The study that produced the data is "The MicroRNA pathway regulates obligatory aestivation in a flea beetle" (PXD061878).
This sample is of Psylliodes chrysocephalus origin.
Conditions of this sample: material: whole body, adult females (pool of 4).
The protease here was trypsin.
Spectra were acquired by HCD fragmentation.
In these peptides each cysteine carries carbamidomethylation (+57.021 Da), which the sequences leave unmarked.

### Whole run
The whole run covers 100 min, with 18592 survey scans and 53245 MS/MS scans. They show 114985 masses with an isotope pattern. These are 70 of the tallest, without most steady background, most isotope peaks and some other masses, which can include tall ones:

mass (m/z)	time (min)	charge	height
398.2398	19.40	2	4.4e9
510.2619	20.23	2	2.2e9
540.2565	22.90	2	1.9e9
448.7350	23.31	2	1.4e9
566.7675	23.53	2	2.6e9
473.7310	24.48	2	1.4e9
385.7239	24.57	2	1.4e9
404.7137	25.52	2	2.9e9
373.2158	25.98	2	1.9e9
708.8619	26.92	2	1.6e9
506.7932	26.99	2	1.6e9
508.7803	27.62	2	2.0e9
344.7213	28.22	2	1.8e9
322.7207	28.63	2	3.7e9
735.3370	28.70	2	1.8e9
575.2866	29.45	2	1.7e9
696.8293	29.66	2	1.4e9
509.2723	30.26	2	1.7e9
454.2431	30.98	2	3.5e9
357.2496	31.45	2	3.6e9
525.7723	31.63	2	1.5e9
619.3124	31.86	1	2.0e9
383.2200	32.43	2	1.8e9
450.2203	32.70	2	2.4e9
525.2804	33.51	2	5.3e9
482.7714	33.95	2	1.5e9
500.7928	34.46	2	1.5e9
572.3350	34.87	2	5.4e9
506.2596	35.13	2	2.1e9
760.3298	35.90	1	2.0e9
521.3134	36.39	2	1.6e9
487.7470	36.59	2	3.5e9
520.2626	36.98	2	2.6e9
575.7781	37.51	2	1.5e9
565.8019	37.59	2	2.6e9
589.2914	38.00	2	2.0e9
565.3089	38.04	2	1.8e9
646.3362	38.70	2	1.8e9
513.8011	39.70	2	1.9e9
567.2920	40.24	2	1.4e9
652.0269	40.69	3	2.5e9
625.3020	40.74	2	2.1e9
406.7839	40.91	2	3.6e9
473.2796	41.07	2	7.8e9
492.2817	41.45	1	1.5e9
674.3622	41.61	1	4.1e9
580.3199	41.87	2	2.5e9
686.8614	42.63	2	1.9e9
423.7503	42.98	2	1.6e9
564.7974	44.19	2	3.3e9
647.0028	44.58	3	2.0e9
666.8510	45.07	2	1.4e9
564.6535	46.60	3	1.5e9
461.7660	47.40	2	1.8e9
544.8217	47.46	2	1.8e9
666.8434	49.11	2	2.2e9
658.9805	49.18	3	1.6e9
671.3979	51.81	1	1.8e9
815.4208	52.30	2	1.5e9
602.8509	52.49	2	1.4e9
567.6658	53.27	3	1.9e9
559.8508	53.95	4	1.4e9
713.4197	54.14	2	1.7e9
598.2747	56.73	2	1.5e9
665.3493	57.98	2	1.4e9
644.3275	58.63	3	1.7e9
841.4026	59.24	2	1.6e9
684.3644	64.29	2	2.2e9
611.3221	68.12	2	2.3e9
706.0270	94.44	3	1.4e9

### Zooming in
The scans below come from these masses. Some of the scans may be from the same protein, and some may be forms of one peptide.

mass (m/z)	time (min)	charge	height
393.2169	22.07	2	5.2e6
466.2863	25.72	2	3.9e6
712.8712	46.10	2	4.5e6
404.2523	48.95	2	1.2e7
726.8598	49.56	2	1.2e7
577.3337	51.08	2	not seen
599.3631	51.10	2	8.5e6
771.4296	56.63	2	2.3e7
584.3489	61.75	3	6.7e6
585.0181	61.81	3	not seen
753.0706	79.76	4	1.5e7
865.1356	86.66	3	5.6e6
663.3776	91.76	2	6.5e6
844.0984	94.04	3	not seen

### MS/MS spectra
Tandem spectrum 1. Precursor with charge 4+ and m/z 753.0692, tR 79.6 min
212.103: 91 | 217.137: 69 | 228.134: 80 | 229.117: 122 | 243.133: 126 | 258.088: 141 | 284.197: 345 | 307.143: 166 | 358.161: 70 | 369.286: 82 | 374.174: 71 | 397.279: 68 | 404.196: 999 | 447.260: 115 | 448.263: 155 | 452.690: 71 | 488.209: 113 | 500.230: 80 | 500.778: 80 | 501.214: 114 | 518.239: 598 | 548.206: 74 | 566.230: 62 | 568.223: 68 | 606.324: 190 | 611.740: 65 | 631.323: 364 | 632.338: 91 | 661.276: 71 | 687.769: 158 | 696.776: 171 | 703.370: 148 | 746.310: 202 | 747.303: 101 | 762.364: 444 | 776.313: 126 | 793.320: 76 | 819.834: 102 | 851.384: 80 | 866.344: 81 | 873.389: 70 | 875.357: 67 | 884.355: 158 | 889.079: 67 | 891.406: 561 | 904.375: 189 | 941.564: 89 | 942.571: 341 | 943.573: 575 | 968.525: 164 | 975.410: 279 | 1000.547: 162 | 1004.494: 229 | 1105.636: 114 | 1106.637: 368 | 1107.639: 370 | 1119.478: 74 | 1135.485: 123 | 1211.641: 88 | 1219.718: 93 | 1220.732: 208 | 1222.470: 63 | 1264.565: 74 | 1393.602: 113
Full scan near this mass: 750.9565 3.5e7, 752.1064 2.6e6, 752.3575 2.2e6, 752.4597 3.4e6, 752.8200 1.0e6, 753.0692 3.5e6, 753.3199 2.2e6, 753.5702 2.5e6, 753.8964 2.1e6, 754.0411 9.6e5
Possible sequences: unassigned

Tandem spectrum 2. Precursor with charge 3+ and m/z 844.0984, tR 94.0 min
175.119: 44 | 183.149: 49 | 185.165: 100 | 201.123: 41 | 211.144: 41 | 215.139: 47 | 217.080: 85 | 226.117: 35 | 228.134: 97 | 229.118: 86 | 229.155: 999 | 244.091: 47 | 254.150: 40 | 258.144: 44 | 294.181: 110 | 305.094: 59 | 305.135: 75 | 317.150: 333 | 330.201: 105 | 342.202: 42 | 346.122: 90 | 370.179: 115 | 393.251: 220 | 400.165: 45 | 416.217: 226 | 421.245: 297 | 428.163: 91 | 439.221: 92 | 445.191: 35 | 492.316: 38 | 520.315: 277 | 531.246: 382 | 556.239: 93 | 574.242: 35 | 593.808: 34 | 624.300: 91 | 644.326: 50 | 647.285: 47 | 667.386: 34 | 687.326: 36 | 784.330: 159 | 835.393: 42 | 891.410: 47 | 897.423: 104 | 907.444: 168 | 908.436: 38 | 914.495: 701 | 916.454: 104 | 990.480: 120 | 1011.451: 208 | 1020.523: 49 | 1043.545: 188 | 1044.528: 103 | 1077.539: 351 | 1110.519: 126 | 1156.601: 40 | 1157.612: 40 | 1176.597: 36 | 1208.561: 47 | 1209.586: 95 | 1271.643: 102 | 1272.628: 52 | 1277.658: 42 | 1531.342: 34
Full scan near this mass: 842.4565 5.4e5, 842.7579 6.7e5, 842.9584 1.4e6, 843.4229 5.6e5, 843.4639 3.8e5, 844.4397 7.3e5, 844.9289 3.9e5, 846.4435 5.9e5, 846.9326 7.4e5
Possible sequences:
#1 SGDQSVLFGVITTLVNLCNAYEK as its M+2 isotope - fairly confident, 90%
Identified fragments:
mz,ion
1011.451,y8
784.330,y6
1110.519,y9
990.480,b10
897.423,y7
556.239,b6-H2O
439.221,y3
624.300,y5
891.410,b9
258.144,y2-H2O
687.326,b7
574.242,b6

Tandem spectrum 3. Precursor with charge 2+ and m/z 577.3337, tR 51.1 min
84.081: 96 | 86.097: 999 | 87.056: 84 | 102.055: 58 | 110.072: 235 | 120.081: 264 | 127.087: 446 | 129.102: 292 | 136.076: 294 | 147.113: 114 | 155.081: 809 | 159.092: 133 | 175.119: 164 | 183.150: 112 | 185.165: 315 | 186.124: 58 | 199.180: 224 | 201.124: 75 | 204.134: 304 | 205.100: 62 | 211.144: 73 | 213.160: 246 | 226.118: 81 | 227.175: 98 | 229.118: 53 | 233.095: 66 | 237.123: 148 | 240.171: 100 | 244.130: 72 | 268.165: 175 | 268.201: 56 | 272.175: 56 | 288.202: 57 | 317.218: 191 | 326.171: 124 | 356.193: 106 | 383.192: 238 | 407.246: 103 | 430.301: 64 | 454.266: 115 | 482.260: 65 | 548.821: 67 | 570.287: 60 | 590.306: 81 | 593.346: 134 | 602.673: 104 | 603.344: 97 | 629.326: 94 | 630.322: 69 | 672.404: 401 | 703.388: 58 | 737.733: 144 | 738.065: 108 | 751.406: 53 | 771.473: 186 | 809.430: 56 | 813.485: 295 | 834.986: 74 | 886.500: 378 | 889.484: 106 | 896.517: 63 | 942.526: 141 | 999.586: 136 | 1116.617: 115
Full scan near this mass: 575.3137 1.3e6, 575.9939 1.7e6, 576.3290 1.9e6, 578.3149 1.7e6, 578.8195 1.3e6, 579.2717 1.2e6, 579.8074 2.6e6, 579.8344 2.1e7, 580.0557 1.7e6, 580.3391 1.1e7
Possible sequences:
#1 GPLDVGNALIGK - confident, 99%
Identified fragments:
mz,ion
86.097,L/I immonium
155.081,b2
127.087,a2
672.404,y7
886.500,y9
204.134,y2
129.102,y1-H2O
383.192,b4
199.180,int LI-CO
317.218,y3
771.473,y8
268.165,b3
999.586,y10
326.171,int PLD
454.266,a5
147.113,y1
183.150,int PL-CO
356.193,int GNAL
240.171,a3
227.175,int LI
84.081,K-NH3 immonium
87.056,N immonium
201.124,int LD-CO
211.144,int PL
548.821,y11^2
482.260,b5
430.301,y4
186.124,y2-H2O
229.118,int LD

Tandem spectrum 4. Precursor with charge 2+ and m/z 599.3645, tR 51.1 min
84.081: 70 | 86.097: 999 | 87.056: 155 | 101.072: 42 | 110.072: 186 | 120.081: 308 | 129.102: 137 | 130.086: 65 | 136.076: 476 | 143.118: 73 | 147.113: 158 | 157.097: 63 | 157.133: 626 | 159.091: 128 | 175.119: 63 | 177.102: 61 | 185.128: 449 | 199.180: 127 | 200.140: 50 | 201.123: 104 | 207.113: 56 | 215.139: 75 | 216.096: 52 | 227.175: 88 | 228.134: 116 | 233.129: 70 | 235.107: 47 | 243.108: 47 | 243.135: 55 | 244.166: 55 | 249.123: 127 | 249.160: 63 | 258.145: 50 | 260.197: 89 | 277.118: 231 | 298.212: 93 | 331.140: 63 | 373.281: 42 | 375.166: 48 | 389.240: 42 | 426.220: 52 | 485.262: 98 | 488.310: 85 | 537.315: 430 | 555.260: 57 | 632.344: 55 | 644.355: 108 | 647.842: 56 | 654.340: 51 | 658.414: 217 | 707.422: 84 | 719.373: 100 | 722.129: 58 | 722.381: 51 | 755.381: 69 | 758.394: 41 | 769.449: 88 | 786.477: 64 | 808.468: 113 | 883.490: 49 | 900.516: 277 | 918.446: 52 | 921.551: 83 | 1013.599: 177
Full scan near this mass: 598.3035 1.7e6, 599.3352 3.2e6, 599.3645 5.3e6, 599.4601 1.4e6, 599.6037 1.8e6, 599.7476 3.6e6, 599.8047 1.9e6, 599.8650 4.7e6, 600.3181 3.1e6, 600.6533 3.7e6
Possible sequences:
#1 AIINQGIDILK - confident, 99%
Identified fragments:
mz,ion
86.097,L/I immonium
157.133,a2
185.128,b2
900.516,y8
658.414,y6
1013.599,y9
147.113,y1
87.056,N immonium
129.102,y1-H2O
199.180,int II-CO
228.134,int IN
298.212,b3
260.197,y2
227.175,int II
769.449,y7-NH3
488.310,y4
84.081,K-NH3 immonium
130.086,y1-NH3
786.477,y7
200.140,int IN-CO
883.490,y8-NH3
243.108,int NQ
101.072,Q immonium
373.281,y3

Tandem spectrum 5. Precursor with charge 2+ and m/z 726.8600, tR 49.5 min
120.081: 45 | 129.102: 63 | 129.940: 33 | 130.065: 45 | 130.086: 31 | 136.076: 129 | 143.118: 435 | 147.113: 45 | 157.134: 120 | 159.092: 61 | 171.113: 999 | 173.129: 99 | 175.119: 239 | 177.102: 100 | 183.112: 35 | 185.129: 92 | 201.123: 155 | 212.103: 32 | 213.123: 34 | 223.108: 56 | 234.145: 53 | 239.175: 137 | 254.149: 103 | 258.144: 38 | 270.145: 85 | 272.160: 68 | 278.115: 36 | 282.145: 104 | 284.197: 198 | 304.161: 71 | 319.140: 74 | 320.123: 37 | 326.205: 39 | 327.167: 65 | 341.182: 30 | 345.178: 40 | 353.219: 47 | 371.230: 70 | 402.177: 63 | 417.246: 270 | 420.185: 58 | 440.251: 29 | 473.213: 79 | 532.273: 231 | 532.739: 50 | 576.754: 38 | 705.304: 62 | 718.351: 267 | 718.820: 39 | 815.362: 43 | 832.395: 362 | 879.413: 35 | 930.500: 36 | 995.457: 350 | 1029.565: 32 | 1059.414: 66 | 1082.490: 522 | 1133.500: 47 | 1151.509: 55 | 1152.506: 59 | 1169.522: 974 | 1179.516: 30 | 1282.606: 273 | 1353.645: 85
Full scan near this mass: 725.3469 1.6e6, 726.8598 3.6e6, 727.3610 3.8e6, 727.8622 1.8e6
Possible sequences:
#1 VALSSYNWDLER - confident, 99%
Identified fragments:
mz,ion
171.113,b2
1169.522,y9
1082.490,y8
143.118,a2
832.395,y6
995.457,y7
1282.606,y10
417.246,y3
718.351,y5
175.119,y1
532.273,y4
284.197,b3
201.123,int LS
136.076,Y immonium
157.134,int AL-CO
254.149,int ALS-H2O
173.129,int LS-CO
185.129,int AL
1353.645,y11
304.161,y2
371.230,b4
272.160,int ALS
159.092,W immonium
1152.506,y9-H2O iso1
1151.509,y9-H2O
532.739,y8-H2O^2
353.219,b4-H2O
815.362,y6-NH3
576.754,y9-NH3^2
278.115,int YN
183.112,int LS-H2O
440.251,b5-H2O

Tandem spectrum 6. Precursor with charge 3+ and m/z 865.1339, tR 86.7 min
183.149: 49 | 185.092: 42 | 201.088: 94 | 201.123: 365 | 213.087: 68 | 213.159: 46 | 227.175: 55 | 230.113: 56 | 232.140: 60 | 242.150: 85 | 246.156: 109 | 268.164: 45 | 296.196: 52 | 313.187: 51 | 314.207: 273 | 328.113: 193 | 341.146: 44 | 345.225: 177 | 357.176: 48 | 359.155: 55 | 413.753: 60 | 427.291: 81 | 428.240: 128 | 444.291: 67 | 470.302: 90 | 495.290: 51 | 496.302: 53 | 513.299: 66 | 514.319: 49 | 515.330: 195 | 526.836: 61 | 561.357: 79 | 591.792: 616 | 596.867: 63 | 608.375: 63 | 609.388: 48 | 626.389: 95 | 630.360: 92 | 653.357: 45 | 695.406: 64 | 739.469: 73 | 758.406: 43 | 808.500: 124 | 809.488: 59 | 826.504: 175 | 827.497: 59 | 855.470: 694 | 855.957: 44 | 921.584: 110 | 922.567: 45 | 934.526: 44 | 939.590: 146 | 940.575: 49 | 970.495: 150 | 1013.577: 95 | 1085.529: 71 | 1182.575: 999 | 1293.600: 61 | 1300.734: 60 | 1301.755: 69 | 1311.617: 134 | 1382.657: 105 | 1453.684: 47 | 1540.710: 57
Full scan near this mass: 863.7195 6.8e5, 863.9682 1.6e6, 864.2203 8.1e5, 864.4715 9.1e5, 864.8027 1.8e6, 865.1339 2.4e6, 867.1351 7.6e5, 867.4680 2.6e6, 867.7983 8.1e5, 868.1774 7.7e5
Possible sequences:
#1 TVLLSLQALLSAAEPDDPQDAVVAR as its M+1 isotope - confident, 99%
Identified fragments:
mz,ion
1182.575,y11
855.470,y8
591.792,y11^2
201.123,b2
314.207,b3
515.330,y5
328.113,int PDD
345.225,y3
826.504,b8
970.495,y9
939.590,b9
1311.617,y12
428.240,y8^2
808.500,b8-H2O
921.584,b9-H2O
246.156,y2
1382.657,y13
201.088,int AE
630.360,y6
242.150,int LQ
427.291,b4
1085.529,y10
213.087,int PD
444.291,y4
1293.600,y12-H2O
1540.710,y15
230.113,int SAA
227.175,int LL
359.155,int SAAE
296.196,b3-H2O
313.187,int LQA
514.319,b5
1453.684,y14
213.159,int VL
922.567,b9-NH3
341.146,int DPQ
185.092,int PD-CO

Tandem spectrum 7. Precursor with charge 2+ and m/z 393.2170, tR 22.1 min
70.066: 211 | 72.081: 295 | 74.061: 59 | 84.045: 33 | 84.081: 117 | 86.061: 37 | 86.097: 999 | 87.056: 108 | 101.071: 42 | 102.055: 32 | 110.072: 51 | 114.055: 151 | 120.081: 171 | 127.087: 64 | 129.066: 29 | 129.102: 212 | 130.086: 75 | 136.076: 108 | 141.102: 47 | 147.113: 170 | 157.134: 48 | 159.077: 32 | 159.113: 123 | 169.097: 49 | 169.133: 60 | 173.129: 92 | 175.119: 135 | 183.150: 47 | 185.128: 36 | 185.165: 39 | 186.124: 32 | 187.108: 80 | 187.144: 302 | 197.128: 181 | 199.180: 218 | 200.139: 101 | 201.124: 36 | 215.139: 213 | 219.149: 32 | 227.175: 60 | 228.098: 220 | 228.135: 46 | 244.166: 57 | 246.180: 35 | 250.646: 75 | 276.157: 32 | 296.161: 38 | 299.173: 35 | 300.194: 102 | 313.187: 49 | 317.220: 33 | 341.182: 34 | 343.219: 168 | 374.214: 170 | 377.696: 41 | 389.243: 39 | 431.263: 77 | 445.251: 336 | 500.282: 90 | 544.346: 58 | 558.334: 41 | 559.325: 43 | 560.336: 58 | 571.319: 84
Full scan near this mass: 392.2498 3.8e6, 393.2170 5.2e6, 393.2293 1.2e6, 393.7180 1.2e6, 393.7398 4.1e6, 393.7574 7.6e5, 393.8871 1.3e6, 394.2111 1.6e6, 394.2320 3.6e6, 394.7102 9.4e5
Possible sequences:
#1 [Acetyl]-ANIAAQR - confident, 99%
Identified fragments:
mz,ion
86.097,L/I immonium
445.251,y4
228.098,b2
374.214,y3
114.055,b1
175.119,y1
87.056,N immonium
313.187,a3
101.071,Q immonium
558.334,y5
86.061,a1
299.173,int NIA
341.182,b3
84.045,Q-NH3 immonium

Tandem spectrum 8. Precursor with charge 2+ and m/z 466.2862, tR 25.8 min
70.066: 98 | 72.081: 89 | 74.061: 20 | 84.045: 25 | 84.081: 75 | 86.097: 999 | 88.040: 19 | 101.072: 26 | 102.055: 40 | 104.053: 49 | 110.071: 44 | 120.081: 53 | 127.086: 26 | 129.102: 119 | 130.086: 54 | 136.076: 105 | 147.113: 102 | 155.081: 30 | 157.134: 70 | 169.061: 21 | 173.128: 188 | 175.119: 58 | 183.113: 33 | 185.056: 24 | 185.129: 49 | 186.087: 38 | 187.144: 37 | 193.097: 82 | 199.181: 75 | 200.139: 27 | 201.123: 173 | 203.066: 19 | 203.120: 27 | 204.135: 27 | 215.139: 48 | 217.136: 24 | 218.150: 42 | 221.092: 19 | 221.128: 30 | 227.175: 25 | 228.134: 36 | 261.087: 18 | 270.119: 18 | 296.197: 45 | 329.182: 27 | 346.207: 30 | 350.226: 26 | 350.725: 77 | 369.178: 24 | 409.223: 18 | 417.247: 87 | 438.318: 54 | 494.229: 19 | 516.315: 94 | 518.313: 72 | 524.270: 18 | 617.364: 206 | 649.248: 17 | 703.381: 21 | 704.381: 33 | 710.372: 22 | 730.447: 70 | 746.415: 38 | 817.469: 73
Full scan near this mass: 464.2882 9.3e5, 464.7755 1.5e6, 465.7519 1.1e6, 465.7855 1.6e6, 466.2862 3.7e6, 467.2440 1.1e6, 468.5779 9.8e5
Possible sequences:
#1 LSITVAQAK as its M+1 isotope - confident, 99%
Identified fragments:
mz,ion
86.097,L/I immonium
617.364,y6
173.128,a2
201.123,b2
129.102,y1-H2O
147.113,y1
516.315,y5
72.081,V immonium
417.247,y4
84.081,K-NH3 immonium
730.447,y7
130.086,y1-NH3
215.139,int IT
296.197,b3-H2O
218.150,y2
187.144,int IT-CO
183.113,b2-H2O
346.207,y3
200.139,y2-H2O
329.182,y3-NH3
101.072,Q immonium
84.045,Q-NH3 immonium
74.061,T immonium

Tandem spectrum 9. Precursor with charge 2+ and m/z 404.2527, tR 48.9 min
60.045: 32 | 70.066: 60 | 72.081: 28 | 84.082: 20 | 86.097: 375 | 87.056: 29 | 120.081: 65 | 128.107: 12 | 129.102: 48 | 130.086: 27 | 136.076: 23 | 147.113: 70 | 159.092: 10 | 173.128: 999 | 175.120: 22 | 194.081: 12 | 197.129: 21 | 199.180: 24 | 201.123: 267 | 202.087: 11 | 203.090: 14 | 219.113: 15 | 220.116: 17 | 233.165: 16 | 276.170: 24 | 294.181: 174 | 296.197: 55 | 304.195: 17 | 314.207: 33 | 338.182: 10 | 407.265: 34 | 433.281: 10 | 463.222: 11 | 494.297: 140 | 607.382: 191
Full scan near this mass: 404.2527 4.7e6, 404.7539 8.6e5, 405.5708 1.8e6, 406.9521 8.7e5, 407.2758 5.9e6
Possible sequences:
#1 SLISIFK - fairly confident, 95%
Identified fragments:
mz,ion
173.128,a2
86.097,L/I immonium
201.123,b2
607.382,y5
294.181,y2
494.297,y4
147.113,y1
120.081,F immonium
296.197,b3-H2O
129.102,y1-H2O
407.265,y3
314.207,b3
60.045,a1
130.086,y1-NH3
276.170,y2-H2O
84.082,K-NH3 immonium
304.195,y5^2

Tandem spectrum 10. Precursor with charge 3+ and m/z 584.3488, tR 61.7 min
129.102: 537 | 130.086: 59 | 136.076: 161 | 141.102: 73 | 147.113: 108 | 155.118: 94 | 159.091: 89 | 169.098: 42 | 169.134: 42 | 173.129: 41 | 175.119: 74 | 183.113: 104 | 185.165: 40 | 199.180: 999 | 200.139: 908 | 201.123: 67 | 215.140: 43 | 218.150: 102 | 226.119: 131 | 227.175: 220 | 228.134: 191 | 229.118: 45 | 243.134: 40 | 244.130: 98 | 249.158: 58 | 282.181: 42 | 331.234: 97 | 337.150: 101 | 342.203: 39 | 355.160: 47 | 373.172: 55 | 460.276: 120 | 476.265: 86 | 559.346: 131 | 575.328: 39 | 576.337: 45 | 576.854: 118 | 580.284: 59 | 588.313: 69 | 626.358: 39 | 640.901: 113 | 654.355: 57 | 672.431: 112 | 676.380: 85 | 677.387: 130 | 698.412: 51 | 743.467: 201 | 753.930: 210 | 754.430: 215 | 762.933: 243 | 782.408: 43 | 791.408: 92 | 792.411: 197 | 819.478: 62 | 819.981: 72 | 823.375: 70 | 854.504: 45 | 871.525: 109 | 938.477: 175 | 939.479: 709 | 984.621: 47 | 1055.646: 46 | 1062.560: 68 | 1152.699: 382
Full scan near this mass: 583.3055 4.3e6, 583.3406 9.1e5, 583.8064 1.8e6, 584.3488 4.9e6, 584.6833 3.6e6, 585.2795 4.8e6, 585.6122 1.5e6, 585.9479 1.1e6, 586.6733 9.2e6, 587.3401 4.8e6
Possible sequences:
#1 LIEDKPALQALVELAK - confident, 99%
Identified fragments:
mz,ion
199.180,a2
200.139,y2-H2O
129.102,y1-H2O
1152.699,y11
762.933,y14^2
227.175,b2
754.430,y14-H2O^2 iso1
753.930,y14-H2O^2
743.467,y7
559.346,y5
460.276,y4
576.854,y11^2
640.901,y12^2
672.431,y6
871.525,y8
147.113,y1
218.150,y2
244.130,int DK
331.234,y3
141.102,int PA-CO
819.981,y15^2 iso1
201.123,y2-NH3
819.478,y15^2
130.086,y1-NH3
373.172,int EDK
698.412,y13^2
355.160,int EDK-H2O
1055.646,y10
229.118,int VE
854.504,y8-NH3
215.140,int IE-CO
169.098,int PA
282.181,int PAL
243.134,int IE
342.203,int LVE

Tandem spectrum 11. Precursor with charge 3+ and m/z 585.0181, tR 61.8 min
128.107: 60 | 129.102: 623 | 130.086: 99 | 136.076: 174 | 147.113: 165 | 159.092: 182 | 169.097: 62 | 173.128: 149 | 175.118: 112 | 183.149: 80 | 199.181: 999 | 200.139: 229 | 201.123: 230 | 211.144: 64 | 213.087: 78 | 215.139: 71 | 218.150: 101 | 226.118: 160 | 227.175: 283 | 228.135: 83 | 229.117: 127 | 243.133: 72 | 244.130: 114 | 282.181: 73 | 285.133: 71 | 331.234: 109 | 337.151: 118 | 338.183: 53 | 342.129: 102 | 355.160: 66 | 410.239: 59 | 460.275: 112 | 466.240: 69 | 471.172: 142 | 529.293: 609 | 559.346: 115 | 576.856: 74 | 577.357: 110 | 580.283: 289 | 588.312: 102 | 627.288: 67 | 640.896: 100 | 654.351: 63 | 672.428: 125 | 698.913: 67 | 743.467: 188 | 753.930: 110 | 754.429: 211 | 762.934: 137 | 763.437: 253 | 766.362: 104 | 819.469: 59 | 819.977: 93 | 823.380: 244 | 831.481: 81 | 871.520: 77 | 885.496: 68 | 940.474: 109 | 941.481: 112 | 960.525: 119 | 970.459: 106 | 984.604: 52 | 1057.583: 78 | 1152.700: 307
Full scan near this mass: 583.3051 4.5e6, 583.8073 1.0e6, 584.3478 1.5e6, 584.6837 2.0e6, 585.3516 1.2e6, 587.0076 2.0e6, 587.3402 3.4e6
Possible sequences:
#1 LIEDKPALQALVELAK as its M+2 isotope - confident, 99%
Identified fragments:
mz,ion
199.181,a2
129.102,y1-H2O
1152.700,y11
227.175,b2
763.437,y14^2 iso1
201.123,y2-NH3
200.139,y2-H2O
754.429,y14-NH3^2
743.467,y7
147.113,y1
762.934,y14^2
672.428,y6
559.346,y5
460.275,y4
753.930,y14-H2O^2
577.357,y11^2 iso1
331.234,y3
218.150,y2
640.896,y12^2
130.086,y1-NH3
819.977,y15^2 iso1
871.520,y8
576.856,y11^2
282.181,int PAL
819.469,y15^2
410.239,int PALQ
984.604,y9

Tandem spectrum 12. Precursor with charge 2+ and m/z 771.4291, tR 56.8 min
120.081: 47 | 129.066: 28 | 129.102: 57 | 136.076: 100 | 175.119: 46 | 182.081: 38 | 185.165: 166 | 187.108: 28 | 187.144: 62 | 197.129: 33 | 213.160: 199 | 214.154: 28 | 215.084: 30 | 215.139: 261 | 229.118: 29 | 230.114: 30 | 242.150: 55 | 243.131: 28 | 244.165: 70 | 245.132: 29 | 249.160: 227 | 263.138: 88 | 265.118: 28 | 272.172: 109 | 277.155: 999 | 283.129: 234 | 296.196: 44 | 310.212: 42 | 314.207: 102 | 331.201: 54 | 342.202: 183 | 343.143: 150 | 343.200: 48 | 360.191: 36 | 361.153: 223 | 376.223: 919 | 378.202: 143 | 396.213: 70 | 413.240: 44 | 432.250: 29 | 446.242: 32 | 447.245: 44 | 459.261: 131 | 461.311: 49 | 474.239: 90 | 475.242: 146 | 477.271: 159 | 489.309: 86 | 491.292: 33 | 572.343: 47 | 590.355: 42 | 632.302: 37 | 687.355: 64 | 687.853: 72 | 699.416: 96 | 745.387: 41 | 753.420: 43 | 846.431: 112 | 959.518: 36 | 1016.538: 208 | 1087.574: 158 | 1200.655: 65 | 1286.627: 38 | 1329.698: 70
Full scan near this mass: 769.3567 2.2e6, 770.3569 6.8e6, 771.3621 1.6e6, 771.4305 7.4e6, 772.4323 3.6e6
Possible sequences:
#1 IVEIAGLTLQEAER - confident, 99%
Identified fragments:
mz,ion
1016.538,y9
213.160,b2
342.202,b3
185.165,a2
1087.574,y10
846.431,y7
314.207,a3
1329.698,y12
1200.655,y11
242.150,int IAG
343.200,int TLQ
175.119,y1
413.240,int VEIA
745.387,y6
632.302,y5
959.518,y8

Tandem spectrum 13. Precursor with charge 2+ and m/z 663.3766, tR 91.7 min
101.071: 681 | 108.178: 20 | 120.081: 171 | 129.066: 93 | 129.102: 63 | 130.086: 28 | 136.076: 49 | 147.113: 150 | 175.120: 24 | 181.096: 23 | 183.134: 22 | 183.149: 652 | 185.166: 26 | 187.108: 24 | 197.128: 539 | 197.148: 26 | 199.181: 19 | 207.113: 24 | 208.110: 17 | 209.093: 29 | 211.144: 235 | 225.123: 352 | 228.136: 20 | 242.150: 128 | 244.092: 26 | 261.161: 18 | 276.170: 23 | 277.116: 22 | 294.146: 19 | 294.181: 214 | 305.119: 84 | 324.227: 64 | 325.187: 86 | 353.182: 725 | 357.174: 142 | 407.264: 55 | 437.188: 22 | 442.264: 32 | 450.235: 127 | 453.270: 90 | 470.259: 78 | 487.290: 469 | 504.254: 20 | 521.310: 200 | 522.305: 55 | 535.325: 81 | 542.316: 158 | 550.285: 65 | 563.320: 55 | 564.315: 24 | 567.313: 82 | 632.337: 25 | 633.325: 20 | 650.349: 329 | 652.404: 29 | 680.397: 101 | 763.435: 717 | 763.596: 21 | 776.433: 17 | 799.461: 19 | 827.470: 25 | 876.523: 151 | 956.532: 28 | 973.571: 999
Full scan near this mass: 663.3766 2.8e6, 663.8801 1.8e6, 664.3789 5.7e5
Possible sequences:
#1 [Gln->pyro-Glu]-QIQPILENLFK - confident, 99%
Identified fragments:
mz,ion
973.571,y8
353.182,b3
763.435,y6
101.071,Q immonium
183.149,int PI-CO
197.128,a2
487.290,y8^2
225.123,b2
650.349,y5
211.144,int PI
294.181,y2
521.310,y4
120.081,F immonium
542.316,y9-H2O^2
876.523,y7
147.113,y1
357.174,int LEN
242.150,int IQ
450.235,b4
680.397,int PILENL
453.270,int PILE
325.187,a3
567.313,int PILEN
535.325,a5
470.259,int ILEN
324.227,int PIL
129.102,y1-H2O
563.320,b5
407.264,y3
130.086,y1-NH3
244.092,int EN
632.337,y5-H2O
207.113,b2-H2O
276.170,y2-H2O
228.136,int NL
633.325,y5-NH3
261.161,int LF

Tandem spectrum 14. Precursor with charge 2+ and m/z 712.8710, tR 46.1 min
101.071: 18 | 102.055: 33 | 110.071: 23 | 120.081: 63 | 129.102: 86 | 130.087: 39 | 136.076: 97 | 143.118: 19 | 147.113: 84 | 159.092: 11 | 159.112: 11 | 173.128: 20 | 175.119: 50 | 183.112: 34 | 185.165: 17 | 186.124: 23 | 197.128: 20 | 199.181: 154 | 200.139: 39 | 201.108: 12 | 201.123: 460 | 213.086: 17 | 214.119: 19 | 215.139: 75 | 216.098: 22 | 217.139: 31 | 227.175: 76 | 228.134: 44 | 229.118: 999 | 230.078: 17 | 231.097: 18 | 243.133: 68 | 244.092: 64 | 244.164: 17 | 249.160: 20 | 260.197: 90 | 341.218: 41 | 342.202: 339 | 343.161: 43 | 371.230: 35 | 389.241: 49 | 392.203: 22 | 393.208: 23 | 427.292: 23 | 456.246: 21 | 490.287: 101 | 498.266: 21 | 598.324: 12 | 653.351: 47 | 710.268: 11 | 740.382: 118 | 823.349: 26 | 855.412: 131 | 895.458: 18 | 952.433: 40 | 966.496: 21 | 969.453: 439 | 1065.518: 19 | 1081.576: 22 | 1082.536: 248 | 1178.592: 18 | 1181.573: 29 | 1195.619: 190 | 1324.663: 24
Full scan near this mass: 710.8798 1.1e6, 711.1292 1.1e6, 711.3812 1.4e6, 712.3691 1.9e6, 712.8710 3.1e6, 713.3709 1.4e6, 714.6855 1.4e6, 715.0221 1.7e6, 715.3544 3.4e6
Possible sequences:
#1 VELLNDSYTELK as its M+1 isotope - confident, 99%
Identified fragments:
mz,ion
229.118,b2
201.123,a2
969.453,y8
342.202,b3
1082.536,y9
1195.619,y10
199.181,int LL-CO
855.412,y7
740.382,y6
490.287,y4
136.076,Y immonium
260.197,y2
129.102,y1-H2O
147.113,y1
227.175,int LL
215.139,int EL-CO
243.133,int EL
389.241,y3
653.351,y5
228.134,int LN
343.161,int LND
341.218,int LLN
952.433,y8-NH3
130.087,y1-NH3
200.139,int LN-CO
371.230,y3-H2O
102.055,E immonium
1324.663,y11
456.246,int LLND
1065.518,y9-NH3
1178.592,y10-NH3
231.097,int TE
230.078,int ND
213.086,int TE-H2O

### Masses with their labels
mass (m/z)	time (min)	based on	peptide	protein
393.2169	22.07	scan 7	[Acetyl]-ANIAAQR	E2 ubiquitin-conjugating enzyme (A0A9P0CJ24)
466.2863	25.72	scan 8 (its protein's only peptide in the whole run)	LSITVAQAK as its M+1 isotope	Toll-interacting protein (A0A9P0GEC8) (rests on one peptide)
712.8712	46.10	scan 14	VELLNDSYTELK as its M+1 isotope	E2 ubiquitin-conjugating enzyme (A0A9P0CJ24)
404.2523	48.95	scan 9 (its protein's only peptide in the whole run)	SLISIFK	Uncharacterized protein (A0A9P0G9Z9) (rests on one peptide)
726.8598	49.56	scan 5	VALSSYNWDLER	E2 ubiquitin-conjugating enzyme (A0A9P0CJ24)
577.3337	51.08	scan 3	GPLDVGNALIGK	Protein unc-45 homolog B (A0A9P0G9S0)
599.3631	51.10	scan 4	AIINQGIDILK	Protein unc-45 homolog B (A0A9P0G9S0)
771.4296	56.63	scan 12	IVEIAGLTLQEAER	Protein unc-45 homolog B (A0A9P0G9S0)
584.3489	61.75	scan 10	LIEDKPALQALVELAK	Protein unc-45 homolog B (A0A9P0G9S0)
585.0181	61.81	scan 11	LIEDKPALQALVELAK as its M+2 isotope	Protein unc-45 homolog B (A0A9P0G9S0)
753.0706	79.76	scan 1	unknown	-
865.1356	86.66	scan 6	TVLLSLQALLSAAEPDDPQDAVVAR as its M+1 isotope	E2 ubiquitin-conjugating enzyme (A0A9P0CJ24)
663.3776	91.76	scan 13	[Gln->pyro-Glu]-QIQPILENLFK	Protein unc-45 homolog B (A0A9P0G9S0)
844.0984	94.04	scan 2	SGDQSVLFGVITTLVNLCNAYEK as its M+2 isotope	Protein unc-45 homolog B (A0A9P0G9S0)

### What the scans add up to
- Scans 2, 3, 4, 10, 11, 12 and 13: 6 peptides of Protein unc-45 homolog B (PSYICH_LOCUS8269, A0A9P0G9S0). These scans cover residues 116-126, 411-422, 460-470, 550-588 and 904-917 of its 930 residues.
- Scans 5, 6, 7 and 14: 4 peptides of E2 ubiquitin-conjugating enzyme (PSYICH_LOCUS541, A0A9P0CJ24). These scans cover residues 2-8, 29-40, 108-132 and 181-192 of its 199 residues.